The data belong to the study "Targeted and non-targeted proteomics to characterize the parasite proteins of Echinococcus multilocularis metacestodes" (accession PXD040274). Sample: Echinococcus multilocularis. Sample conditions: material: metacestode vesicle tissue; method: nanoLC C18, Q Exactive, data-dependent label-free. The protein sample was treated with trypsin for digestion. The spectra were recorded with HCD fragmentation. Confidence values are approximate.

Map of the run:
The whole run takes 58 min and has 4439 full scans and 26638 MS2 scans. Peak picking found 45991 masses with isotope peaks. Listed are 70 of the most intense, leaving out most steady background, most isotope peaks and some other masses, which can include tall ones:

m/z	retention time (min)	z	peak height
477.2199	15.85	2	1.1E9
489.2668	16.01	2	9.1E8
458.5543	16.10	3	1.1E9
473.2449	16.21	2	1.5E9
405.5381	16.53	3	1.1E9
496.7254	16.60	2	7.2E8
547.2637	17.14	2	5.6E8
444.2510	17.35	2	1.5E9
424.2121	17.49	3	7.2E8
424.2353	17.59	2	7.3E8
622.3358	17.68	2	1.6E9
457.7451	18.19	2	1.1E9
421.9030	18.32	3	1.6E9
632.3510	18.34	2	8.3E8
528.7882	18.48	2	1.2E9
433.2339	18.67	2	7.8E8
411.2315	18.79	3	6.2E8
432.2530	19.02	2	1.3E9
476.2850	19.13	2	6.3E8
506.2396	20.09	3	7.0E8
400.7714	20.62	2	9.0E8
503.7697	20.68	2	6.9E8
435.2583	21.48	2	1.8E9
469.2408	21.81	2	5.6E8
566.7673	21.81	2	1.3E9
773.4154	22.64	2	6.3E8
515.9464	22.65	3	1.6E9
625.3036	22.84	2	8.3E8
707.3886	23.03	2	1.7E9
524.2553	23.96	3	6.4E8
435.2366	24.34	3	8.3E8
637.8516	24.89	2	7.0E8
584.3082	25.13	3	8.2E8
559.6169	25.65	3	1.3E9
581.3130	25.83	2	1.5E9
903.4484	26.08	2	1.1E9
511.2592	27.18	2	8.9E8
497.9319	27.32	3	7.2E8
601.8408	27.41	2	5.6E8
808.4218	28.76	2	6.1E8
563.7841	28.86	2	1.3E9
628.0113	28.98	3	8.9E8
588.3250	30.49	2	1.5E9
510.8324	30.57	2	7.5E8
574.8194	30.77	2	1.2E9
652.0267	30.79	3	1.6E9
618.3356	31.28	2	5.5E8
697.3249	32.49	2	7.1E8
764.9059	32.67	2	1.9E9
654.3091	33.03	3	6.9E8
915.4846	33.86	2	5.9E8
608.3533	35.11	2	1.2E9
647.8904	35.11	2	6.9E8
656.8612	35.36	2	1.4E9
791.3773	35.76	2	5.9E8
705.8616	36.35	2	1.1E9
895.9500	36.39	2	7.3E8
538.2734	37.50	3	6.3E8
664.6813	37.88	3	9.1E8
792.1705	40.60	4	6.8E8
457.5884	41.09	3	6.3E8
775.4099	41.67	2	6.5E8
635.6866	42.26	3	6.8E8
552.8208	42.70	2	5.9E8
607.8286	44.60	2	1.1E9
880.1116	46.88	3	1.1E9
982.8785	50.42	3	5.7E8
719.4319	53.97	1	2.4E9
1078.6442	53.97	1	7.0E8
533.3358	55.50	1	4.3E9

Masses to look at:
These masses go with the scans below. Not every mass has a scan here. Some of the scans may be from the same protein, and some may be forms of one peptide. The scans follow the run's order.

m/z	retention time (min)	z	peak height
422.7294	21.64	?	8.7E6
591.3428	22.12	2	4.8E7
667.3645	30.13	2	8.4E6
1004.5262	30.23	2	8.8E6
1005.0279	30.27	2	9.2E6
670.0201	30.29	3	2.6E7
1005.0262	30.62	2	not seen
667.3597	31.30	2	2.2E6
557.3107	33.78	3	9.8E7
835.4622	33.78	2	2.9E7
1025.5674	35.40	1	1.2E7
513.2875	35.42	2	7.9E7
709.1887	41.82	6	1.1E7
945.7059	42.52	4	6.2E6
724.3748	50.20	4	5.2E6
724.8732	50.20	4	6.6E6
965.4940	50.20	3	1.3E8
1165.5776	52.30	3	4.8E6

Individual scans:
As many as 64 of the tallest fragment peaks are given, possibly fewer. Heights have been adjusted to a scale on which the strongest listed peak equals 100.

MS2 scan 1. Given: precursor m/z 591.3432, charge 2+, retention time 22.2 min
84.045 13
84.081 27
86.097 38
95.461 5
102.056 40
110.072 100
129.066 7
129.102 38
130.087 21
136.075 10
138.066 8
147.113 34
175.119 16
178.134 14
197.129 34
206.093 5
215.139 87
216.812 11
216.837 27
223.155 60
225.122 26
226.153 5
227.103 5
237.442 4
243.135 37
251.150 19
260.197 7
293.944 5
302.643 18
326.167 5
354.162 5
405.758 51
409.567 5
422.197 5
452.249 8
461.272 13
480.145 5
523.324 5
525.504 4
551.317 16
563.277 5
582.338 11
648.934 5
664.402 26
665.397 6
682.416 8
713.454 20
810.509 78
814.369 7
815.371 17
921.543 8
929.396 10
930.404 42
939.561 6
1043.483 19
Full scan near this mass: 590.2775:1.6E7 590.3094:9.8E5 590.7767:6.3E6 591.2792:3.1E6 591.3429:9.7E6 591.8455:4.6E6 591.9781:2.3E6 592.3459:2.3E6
Labelled peaks: a2 215.139; y7 810.509; y7^2 405.758; a1 102.056; immonium L/I 86.097; y1-H2O 129.102; b2 243.135; y1 147.113; immonium K-NH3 84.081; int PPKEVI 664.402; b2-H2O 225.122; y1-NH3 130.087; y6 713.454; int PPKEV 551.317; y8-H2O^2 461.272; immonium E-H2O 84.045; parent-H2O^2 582.338; y8-H2O 921.543; int EPPK 452.249; y2 260.197; y8 939.561; b3-H2O 354.162; int PK 226.153; int EP 227.103
Suggested sequence: ELEPPKEVIK (confidence 99%)

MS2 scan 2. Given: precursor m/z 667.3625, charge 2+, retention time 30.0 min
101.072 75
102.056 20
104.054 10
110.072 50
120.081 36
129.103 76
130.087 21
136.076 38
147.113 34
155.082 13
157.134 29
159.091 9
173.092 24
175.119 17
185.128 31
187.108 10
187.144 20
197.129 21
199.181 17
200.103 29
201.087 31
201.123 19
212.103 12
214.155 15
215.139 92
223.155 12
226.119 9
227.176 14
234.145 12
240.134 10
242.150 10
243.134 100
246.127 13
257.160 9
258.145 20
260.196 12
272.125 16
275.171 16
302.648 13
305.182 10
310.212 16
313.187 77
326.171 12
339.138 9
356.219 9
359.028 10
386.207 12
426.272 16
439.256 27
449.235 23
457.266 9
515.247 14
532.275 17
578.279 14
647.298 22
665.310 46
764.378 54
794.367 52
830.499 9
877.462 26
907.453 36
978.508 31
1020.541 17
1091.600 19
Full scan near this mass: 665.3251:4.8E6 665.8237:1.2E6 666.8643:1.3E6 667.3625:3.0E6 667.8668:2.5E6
Labelled peaks: b2 243.134; a2 215.139; y1-H2O 129.103; y8 764.378; y7 665.310; y1 147.113; y10 978.508; b4-H2O 439.256; y9 877.462; y5 449.235; y7-H2O 647.298; y1-NH3 130.087; immonium E 102.056; y11 1091.600; y6 578.279; y2 234.145; y3 305.182; b3 356.219; b4 457.266
Suggested sequence: LELTIVSEGSASK (confidence 99%)

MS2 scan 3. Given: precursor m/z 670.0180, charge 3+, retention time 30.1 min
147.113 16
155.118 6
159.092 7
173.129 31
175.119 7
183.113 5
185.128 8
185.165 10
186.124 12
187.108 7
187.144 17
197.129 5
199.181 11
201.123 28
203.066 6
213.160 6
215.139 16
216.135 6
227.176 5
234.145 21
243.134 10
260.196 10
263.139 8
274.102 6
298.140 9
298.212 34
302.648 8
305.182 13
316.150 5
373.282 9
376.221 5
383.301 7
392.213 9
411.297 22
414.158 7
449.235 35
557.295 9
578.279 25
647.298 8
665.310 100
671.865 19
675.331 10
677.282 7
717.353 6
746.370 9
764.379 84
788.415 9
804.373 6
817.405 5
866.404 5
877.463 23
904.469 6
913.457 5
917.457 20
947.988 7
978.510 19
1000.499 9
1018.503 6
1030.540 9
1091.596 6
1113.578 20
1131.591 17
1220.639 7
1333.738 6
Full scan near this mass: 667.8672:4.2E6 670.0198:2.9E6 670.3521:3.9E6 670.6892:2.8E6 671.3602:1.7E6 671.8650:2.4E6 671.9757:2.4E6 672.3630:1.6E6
Compared with scan 2, this peptide measures about 674.32 Da heavier. Shared peaks include that scan's y3, y5, y6, y7, y8, y9, y10 and y11. Shifted by that mass: scan 2's b2 to 917.457 (b9 here), b3 to 1030.540 (b10 here), b4 to 1131.591 (b11 here).
Labelled peaks: y7 665.310; y8 764.379; y5 449.235; a2 173.129; b2 201.123; y6 578.279; y9 877.463; y2 234.145; b11-H2O 1113.578; b9 917.457; y10 978.510; int LT-CO 187.144; b11 1131.591; int LT 215.139; y1 147.113; y3 305.182; int GK 186.124; int IV-CO 185.165; b7 675.331; int LE 243.134; b10 1030.540; y4 392.213; b11-H2O^2 557.295; b8 788.415; y8-H2O 746.370; b3-H2O 298.140; y7-H2O 647.298; y19^2 947.988; int VS 187.108; y12 1220.639; int SEG 274.102; y18^2 904.469; y11 1091.596; int SD 203.066; y2-H2O 216.135; int IV 213.160; b3 316.150; b2-H2O 183.113; int LT-H2O 197.129
Suggested sequence: LSDSSGKLELTIVSEGSASK (confidence 99%)

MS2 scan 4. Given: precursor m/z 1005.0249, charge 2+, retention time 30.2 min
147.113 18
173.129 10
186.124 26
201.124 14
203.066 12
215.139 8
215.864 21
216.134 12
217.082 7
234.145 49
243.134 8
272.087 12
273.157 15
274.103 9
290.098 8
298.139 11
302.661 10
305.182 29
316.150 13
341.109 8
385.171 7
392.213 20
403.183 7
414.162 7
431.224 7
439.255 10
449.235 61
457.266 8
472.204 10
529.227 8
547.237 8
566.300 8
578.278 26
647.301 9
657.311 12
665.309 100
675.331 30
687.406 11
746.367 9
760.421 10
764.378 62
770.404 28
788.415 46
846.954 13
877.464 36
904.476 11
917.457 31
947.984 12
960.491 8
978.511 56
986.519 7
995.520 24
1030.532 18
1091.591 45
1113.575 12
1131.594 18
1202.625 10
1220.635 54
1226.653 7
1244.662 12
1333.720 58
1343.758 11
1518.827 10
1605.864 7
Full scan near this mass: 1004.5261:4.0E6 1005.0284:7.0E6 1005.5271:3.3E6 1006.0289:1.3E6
Labelled peaks: y7 665.309; y8 764.378; y5 449.235; y13 1333.720; y10 978.511; y12 1220.635; y2 234.145; b8 788.415; y11 1091.591; y9 877.464; b9 917.457; b7 675.331; y3 305.182; b8-H2O 770.404; y6 578.278; int GK 186.124; parent-H2O^2 995.520; y4 392.213; b11 1131.594; y1 147.113; b10 1030.532; int SGK 273.157; b2 201.124; y17^2 846.954; b3 316.150; b12 1244.662; int SD 203.066; int SDS-H2O 272.087; y2-H2O 216.134; y19^2 947.984; b11-H2O 1113.575; b3-H2O 298.139; y18^2 904.476; a2 173.129; y15 1518.827; y12-H2O 1202.625; a8 760.421; b5-H2O 472.204; int SEG 274.103; y8-H2O 746.367; y7-H2O 647.301; b6-H2O 529.227; int SDS 290.098; b11^2 566.300; int LE 243.134; int LT 215.139; b6 547.237; y10-H2O 960.491; int LELT 457.266; b4-H2O 385.171; b12-H2O 1226.653; int SE 217.082; y16 1605.864; y5-H2O 431.224; b4 403.183
Suggested sequence: LSDSSGKLELTIVSEGSASK with an M+1 precursor (confidence 99%)

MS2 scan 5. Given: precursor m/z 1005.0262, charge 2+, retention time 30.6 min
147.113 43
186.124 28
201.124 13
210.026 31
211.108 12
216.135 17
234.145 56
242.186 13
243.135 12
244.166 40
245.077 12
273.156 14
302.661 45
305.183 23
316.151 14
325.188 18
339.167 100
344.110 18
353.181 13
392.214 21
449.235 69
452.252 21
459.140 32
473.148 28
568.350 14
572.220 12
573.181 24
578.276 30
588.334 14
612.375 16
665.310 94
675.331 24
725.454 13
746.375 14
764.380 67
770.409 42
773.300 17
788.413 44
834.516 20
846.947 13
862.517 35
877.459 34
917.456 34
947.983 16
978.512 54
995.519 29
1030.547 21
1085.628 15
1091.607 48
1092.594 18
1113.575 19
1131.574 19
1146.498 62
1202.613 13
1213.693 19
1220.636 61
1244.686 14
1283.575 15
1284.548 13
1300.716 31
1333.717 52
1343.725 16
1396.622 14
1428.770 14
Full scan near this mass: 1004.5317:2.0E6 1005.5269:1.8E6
Labelled peaks: y7 665.310; y5 449.235; y8 764.380; y12 1220.636; y2 234.145; y10 978.512; y13 1333.717; y11 1091.607; b8 788.413; y1 147.113; b8-H2O 770.409; y9 877.459; b9 917.456; y6 578.276; parent-H2O^2 995.519; int GK 186.124; b7 675.331; y3 305.183; y4 392.214; b10 1030.547; b11-H2O 1113.575; b11 1131.574; y2-H2O 216.135; b13 1343.725; y19^2 947.983; y8-H2O 746.375; int SGK 273.156; b12 1244.686; b3 316.151; y12-H2O 1202.613; b2 201.124; int KL 242.186; y17^2 846.947; int LE 243.135
Suggested sequence: LSDSSGKLELTIVSEGSASK with an M+1 precursor (confidence 99%)

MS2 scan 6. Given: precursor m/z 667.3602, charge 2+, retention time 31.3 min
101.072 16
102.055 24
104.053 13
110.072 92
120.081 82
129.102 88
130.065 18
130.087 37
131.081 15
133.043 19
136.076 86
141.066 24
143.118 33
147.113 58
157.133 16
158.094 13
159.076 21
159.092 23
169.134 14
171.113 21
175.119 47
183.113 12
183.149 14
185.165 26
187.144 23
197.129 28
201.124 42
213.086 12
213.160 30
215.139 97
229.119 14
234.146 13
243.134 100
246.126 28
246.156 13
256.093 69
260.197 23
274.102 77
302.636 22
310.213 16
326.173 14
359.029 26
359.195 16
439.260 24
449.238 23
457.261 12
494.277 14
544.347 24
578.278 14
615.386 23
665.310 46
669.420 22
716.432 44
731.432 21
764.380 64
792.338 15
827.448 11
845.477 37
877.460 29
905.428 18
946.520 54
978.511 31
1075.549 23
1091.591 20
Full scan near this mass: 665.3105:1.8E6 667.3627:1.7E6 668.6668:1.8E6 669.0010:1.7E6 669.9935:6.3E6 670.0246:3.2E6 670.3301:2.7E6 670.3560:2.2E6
Same precursor as scan 2. The peaks in common include that scan's y2, y5, y6, y7, y8, y9, y10 and y11.
Labelled peaks: b2 243.134; a2 215.139; y1-H2O 129.102; int SEG 274.102; int SEG-H2O 256.093; y8 764.380; y1 147.113; y7 665.310; y1-NH3 130.087; y10 978.511; y9 877.460; immonium E 102.055; b4-H2O 439.260; y5 449.238; b6 669.420; y11 1091.591; y6 578.278; y2 234.146; b4 457.261
Suggested sequence: LELTIVSEGSASK (confidence 90%)

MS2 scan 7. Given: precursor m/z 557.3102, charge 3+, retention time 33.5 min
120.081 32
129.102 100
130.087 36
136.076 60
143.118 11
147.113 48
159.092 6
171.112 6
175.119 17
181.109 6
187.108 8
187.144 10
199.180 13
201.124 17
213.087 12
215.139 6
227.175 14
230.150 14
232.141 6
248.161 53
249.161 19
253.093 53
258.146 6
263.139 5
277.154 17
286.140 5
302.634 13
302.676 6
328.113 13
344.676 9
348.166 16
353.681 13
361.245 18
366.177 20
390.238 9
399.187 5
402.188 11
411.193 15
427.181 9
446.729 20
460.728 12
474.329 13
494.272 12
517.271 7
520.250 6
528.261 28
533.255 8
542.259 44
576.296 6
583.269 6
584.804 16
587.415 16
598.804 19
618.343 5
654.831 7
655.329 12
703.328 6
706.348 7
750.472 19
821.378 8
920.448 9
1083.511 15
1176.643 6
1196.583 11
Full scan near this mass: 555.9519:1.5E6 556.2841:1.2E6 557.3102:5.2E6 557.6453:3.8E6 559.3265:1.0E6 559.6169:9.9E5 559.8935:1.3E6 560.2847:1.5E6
Labelled peaks: y1-H2O 129.102; immonium Y 136.076; b2 253.093; y2 248.161; y1 147.113; b9^2 542.259; y1-NH3 130.087; b3 366.177; int YI-CO 249.161; b10^2 598.804; y6 750.472; y3 361.245; int YI 277.154; b3-H2O 348.166; y5 587.415; b9 1083.511; b7^2 411.193; y2-H2O 230.150; int II 227.175; int II-CO 199.180; b6^2 353.681; y4 474.329; int PDD 328.113; b8^2 460.728; b4 494.272; int PD 213.087; b7-H2O^2 402.188; int LT-CO 187.144; int PDDV 427.181; b8 920.448; b6-H2O^2 344.676; int YII 390.238; b9-H2O^2 533.255; b7 821.378; b6 706.348; int LT 215.139; y10 1176.643; int PDDVYI 703.328; int VY 263.139
Suggested sequence: HDIKPDDVYIILTK (confidence 99%)

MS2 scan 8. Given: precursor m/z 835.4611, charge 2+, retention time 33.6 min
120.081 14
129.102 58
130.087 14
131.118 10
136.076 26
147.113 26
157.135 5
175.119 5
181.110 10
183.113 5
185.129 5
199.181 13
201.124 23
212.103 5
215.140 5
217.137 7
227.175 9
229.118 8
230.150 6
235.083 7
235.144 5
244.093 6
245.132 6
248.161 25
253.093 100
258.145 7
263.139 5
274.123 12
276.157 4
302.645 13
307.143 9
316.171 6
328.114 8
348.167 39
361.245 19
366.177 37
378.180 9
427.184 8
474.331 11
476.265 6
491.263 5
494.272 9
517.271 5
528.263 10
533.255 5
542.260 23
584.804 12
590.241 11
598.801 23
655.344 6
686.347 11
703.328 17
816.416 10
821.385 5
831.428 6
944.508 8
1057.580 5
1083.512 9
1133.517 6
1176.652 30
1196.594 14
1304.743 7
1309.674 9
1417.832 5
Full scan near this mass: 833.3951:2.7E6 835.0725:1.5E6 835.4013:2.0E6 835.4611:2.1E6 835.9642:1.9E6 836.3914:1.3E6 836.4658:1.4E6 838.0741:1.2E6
The same neutral mass as scan 7, in a different charge state and at about the same time. Shared peaks include that scan's b9, b9^2, b10^2, y1, y2, y3, y4 and y10.
Labelled peaks: b2 253.093; y1-H2O 129.102; b3-H2O 348.167; b3 366.177; y10 1176.652; y1 147.113; immonium Y 136.076; y2 248.161; int DI-CO 201.124; b9^2 542.260; b10^2 598.801; y3 361.245; int PDDVYI 703.328; y1-NH3 130.087; b10 1196.594; int II-CO 199.181; y4 474.331; b4 494.272; b9 1083.512; b11 1309.674; int II 227.175; int PDDV 427.184; int DI 229.118; int PDD 328.114; b2-H2O 235.083; y11 1304.743; y2-H2O 230.150; b11^2 655.344; b4-H2O 476.265; y12 1417.832; int VY-CO 235.144; int LT 215.140; b7 821.385; b9-H2O^2 533.255; int VY 263.139
Suggested sequence: HDIKPDDVYIILTK (confidence 99%)

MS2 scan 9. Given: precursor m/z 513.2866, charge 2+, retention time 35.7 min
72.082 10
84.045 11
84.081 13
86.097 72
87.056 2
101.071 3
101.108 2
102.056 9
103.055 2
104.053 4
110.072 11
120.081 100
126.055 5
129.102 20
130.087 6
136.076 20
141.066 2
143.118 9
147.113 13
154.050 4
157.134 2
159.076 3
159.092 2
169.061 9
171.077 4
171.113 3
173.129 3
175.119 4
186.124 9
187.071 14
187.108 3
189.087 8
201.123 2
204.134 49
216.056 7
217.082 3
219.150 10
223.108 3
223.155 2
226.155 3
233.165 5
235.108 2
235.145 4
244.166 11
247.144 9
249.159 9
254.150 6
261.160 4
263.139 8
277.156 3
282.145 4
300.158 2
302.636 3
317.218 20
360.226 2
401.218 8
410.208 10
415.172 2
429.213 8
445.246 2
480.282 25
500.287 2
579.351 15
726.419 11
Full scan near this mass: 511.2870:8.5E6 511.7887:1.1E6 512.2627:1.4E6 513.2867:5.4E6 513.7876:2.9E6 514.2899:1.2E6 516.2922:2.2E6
Labelled peaks: immonium F 120.081; immonium L/I 86.097; y2 204.134; y4 480.282; immonium Y 136.076; y1-H2O 129.102; y3 317.218; y5 579.351; b2 187.071; immonium K-NH3 84.081; y1 147.113; immonium E-H2O 84.045; y6 726.419; immonium V 72.082; int FV-CO 219.150; int FVY 410.208; int YI-CO 249.159; int FV 247.144; a1 102.056; b2-H2O 169.061; y2-H2O 186.124; int GL-CO 143.118; b4-H2O 429.213; int VY 263.139; y1-NH3 130.087; int LF-CO 233.165; int VY-CO 235.145; b3-H2O 282.145; int LF 261.160; a2 159.076; y2-NH3 187.108; int YI 277.156; int GL 171.113; b3 300.158; int LFV 360.226; immonium K 101.108
Suggested sequence: EGLFVYIGK (confidence 99%)

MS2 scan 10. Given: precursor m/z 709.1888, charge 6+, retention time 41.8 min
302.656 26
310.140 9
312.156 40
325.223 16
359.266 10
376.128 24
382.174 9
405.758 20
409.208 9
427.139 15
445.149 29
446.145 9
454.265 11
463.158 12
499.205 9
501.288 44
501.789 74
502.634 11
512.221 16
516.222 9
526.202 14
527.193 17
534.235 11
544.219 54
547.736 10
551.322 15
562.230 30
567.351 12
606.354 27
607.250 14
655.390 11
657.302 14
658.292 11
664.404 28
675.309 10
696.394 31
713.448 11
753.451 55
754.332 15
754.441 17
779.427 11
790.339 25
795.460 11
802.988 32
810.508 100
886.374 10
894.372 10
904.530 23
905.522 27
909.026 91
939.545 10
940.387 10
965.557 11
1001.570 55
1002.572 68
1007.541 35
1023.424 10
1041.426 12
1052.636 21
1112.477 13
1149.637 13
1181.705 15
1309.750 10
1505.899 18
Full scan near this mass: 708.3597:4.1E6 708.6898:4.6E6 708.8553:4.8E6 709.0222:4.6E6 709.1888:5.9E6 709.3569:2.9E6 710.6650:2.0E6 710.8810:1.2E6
Labelled peaks: y7 810.508; y16^2 909.026; y13^2 753.451; b5-H2O 544.219; int PDV 312.156; y14^2 802.988; int PVKELE 696.394; b5 562.230; b4-H2O 445.149; int PPKEVI 664.404; y16^3 606.354; b7 790.339; b3 376.128; y9 1052.636; y7^2 405.758; y13 1505.899; int PVK 325.223; int PPKEV 551.322; b6-H2O 657.302; int PQDHE 607.250; int PVKEL 567.351; b4 463.158; y13^3 502.634; y17^2 965.557; y11^2 655.390; a5 534.235; y6 713.448; b6-NH3 658.292; int PVKE 454.265; y8 939.545; b6 675.309; y11 1309.750; y3 359.266; int PDVP 409.208
Suggested sequence: C[Carbamidomethyl]NTSVLDEADTPQDHEFWTALPDVPVKELEPPKEVIK with an M+3 precursor (confidence 90%)

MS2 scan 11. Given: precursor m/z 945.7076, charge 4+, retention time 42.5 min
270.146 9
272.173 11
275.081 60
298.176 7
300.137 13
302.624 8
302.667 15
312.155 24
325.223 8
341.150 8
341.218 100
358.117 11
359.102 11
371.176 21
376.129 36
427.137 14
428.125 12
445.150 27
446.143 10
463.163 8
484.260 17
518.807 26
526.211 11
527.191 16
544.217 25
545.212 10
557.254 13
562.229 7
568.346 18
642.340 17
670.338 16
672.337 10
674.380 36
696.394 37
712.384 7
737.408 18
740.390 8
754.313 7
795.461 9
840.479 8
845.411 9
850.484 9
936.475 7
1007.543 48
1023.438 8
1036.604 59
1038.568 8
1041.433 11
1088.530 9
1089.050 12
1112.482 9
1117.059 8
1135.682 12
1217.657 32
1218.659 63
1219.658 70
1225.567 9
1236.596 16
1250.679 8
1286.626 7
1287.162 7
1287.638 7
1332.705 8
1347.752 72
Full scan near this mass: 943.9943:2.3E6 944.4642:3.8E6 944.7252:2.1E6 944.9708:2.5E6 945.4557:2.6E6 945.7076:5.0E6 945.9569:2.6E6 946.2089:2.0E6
Labelled peaks: y3 341.218; y12 1347.752; b2 275.081; y9 1036.604; int PVKELE 696.394; b3 376.129; y12^2 674.380; b4-H2O 445.150; y9^2 518.807; b5-H2O 544.217; int PDV 312.155; y10^2 568.346; y10 1135.682; b3-NH3 359.102; b3-H2O 358.117; y7 840.479; b4 463.163; int PVK 325.223; int PQDHEF 754.313; y6 712.384; b5 562.229
Suggested sequence: C[Carbamidomethyl]NTSVLDEADTPQDHEFWTALPDVPVKELEPPK with an M+2 precursor (confidence 90%)

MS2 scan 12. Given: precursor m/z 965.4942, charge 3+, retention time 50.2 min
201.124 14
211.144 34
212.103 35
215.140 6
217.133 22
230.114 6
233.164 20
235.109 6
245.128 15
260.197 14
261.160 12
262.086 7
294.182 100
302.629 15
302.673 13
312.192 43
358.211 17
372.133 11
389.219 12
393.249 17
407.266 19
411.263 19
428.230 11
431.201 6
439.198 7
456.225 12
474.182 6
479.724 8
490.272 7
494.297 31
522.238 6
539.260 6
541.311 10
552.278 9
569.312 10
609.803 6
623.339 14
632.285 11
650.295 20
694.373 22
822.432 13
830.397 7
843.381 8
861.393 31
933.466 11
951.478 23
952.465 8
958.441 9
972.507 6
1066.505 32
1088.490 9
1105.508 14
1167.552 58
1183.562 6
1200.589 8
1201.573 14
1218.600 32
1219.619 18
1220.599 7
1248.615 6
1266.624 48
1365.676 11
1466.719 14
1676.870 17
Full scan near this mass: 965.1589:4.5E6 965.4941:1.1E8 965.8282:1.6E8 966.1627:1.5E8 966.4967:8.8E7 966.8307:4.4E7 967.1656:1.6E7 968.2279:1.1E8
Labelled peaks: int PIT-H2O 294.182; y10 1167.552; y11 1266.624; int PIT 312.192; int PN 212.103; int LP 211.144; b10 1218.600; y9 1066.505; y4 494.297; b7 861.393; y8 951.478; int PF-CO 217.133; y6 694.373; b5 650.295; a2 233.164; int PITV 411.263; y3 407.266; int PFL 358.211; y15 1676.870; int PF 245.128; y13 1466.719; b10-NH3 1201.573; y5 623.339; b9 1105.508; y2 260.197; int TV 201.124; y7 822.432; b3 389.219; b2 261.160; int PNPF 456.225; b5-H2O 632.285; y12 1365.676; int C[Carbamidomethyl]PN 372.133; y8-H2O 933.466; int PNPFL 569.312; b9-NH3 1088.490; b8 958.441; b10-H2O 1200.589; b7-H2O 843.381; b4 490.272; int TC[Carbamidomethyl] 262.086; y11-H2O 1248.615; int SF 235.109; int TDEQ 474.182; int QT 230.114; int IT 215.140
Suggested sequence: FLQTC[Carbamidomethyl]PNPFLPITVVTDEQAESFLK (confidence 99%)

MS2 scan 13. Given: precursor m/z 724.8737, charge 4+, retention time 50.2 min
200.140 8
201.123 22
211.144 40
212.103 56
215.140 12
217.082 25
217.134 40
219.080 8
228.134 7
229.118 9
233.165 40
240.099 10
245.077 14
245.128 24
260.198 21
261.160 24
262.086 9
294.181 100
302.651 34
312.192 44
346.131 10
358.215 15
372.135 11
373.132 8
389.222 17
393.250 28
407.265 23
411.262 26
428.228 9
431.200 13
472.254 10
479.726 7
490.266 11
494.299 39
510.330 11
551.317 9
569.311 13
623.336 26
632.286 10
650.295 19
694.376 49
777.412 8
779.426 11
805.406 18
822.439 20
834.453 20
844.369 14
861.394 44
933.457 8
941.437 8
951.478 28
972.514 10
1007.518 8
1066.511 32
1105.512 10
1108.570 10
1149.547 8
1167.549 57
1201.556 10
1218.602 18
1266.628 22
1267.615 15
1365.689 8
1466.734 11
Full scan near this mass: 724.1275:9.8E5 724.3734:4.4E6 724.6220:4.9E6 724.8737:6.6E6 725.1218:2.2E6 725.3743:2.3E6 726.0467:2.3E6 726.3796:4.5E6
Labelled peaks: int PIT-H2O 294.181; y10 1167.549; int PN 212.103; y6 694.376; int PIT 312.192; b7 861.394; a2 233.165; int LP 211.144; int PF-CO 217.134; y4 494.299; y9 1066.511; y8 951.478; y5 623.336; int PITV 411.262; int TD 217.082; int PF 245.128; b2 261.160; y3 407.265; int TV 201.123; y11 1266.628; y2 260.198; y7 822.439; b5 650.295; b10 1218.602; y7-NH3 805.406; b3 389.222; int PFL 358.215; b7-NH3 844.369; int DE 245.077; int PNPFL 569.311; int IT 215.140; int C[Carbamidomethyl]PN 372.135; int PITVV 510.330; b4 490.266; y13 1466.734; b5-H2O 632.286; b4-H2O 472.254; b9 1105.512; b10-NH3 1201.556; int TC[Carbamidomethyl] 262.086; y12 1365.689; y10-H2O 1149.547; y8-H2O 933.457
Suggested sequence: FLQTC[Carbamidomethyl]PNPFLPITVVTDEQAESFLK with an M+2 precursor (confidence 99%)

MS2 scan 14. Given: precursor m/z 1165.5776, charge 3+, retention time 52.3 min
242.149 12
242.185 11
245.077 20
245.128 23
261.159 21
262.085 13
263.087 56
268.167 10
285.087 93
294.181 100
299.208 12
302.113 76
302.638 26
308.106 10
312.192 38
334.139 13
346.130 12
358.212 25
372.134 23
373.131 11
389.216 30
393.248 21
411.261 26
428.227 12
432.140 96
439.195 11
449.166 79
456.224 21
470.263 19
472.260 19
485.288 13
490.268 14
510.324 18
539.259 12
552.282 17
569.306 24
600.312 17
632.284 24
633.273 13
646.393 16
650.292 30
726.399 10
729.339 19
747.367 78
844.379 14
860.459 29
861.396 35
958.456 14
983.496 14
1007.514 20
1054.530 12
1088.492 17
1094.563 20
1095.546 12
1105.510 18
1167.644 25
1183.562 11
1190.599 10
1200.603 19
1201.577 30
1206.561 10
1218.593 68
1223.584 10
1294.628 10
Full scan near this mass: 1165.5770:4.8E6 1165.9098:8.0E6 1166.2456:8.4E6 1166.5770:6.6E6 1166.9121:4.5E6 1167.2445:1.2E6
Relative to scan 12, the neutral mass is about 600.25 Da heavier. Shared peaks include that scan's b2, b3, b4, b5, b7, b8, b9 and b10. Shifted by that mass: that scan's y2 to 860.459 (y7 here), y3 to 1007.514 (y8 here), y4 to 1094.563 (y9 here), y5 to 1223.584 (y10 here), y6 to 1294.628 (y11 here).
Labelled peaks: int PIT-H2O 294.181; y3 449.166; y6 747.367; int WD 302.113; b10 1218.593; y2 263.087; int PIT 312.192; b7 861.396; b3 389.216; b5 650.292; b10-NH3 1201.577; y7 860.459; int PITV 411.261; int PFL 358.212; int PNPFL 569.306; b5-H2O 632.284; int PF 245.128; int C[Carbamidomethyl]PN 372.134; int PNPF 456.224; b2 261.159; y8 1007.514; y9 1094.563; y2-H2O 245.077; b10-H2O 1200.603; b4-H2O 472.260; b6-H2O 729.339; int PITVV 510.324; b9 1105.510; b9-NH3 1088.492; b4 490.268; b7-NH3 844.379; b8 958.456; b5-NH3 633.273; int KGIW 485.288; int TC[Carbamidomethyl] 262.085; int LQ 242.149; int LKG 299.208; y9-NH3^2 539.259; int LK 242.185; y10 1223.584; a10 1190.599; y10-NH3 1206.561; y11 1294.628
Suggested sequence: FLQTC[Carbamidomethyl]PNPFLPITVVTDEQAESFLKGIWDE (confidence 99%)

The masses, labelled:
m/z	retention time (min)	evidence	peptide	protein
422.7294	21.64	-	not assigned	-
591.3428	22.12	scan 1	ELEPPKEVIK	Actin modulator protein (A0A068Y8T5)
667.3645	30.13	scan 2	LELTIVSEGSASK	Actin modulator protein (A0A068Y8T5)
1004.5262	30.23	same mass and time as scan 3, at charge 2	LSDSSGKLELTIVSEGSASK	Actin modulator protein (A0A068Y8T5)
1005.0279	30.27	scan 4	LSDSSGKLELTIVSEGSASK with an M+1 precursor	Actin modulator protein (A0A068Y8T5)
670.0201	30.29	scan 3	LSDSSGKLELTIVSEGSASK	Actin modulator protein (A0A068Y8T5)
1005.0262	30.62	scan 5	LSDSSGKLELTIVSEGSASK with an M+1 precursor	Actin modulator protein (A0A068Y8T5)
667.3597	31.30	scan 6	LELTIVSEGSASK	Actin modulator protein (A0A068Y8T5)
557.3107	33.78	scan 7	HDIKPDDVYIILTK	Actin modulator protein (A0A068Y8T5)
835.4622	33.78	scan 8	HDIKPDDVYIILTK	Actin modulator protein (A0A068Y8T5)
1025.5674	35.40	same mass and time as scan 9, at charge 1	EGLFVYIGK	Actin modulator protein (A0A068Y8T5)
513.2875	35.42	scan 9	EGLFVYIGK	Actin modulator protein (A0A068Y8T5)
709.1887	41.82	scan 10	C[Carbamidomethyl]NTSVLDEADTPQDHEFWTALPDVPVKELEPPKEVIK with an M+3 precursor	Actin modulator protein (A0A068Y8T5)
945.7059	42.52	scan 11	C[Carbamidomethyl]NTSVLDEADTPQDHEFWTALPDVPVKELEPPK with an M+2 precursor	Actin modulator protein (A0A068Y8T5)
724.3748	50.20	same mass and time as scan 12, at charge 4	FLQTC[Carbamidomethyl]PNPFLPITVVTDEQAESFLK	Actin modulator protein (A0A068Y8T5)
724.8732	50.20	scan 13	FLQTC[Carbamidomethyl]PNPFLPITVVTDEQAESFLK with an M+2 precursor	Actin modulator protein (A0A068Y8T5)
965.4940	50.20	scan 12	FLQTC[Carbamidomethyl]PNPFLPITVVTDEQAESFLK	Actin modulator protein (A0A068Y8T5)
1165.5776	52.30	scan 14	FLQTC[Carbamidomethyl]PNPFLPITVVTDEQAESFLKGIWDE	Actin modulator protein (A0A068Y8T5)

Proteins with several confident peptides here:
- Scans 1, 2, 3, 4, 5, 6, 7, 8, 9, 10, 11, 12, 13 and 14: 9 peptides of Actin modulator protein (EmuJ_000882500, A0A068Y8T5). These scans cover residues 279-315, 320-362 and 379-408 of its 408 residues.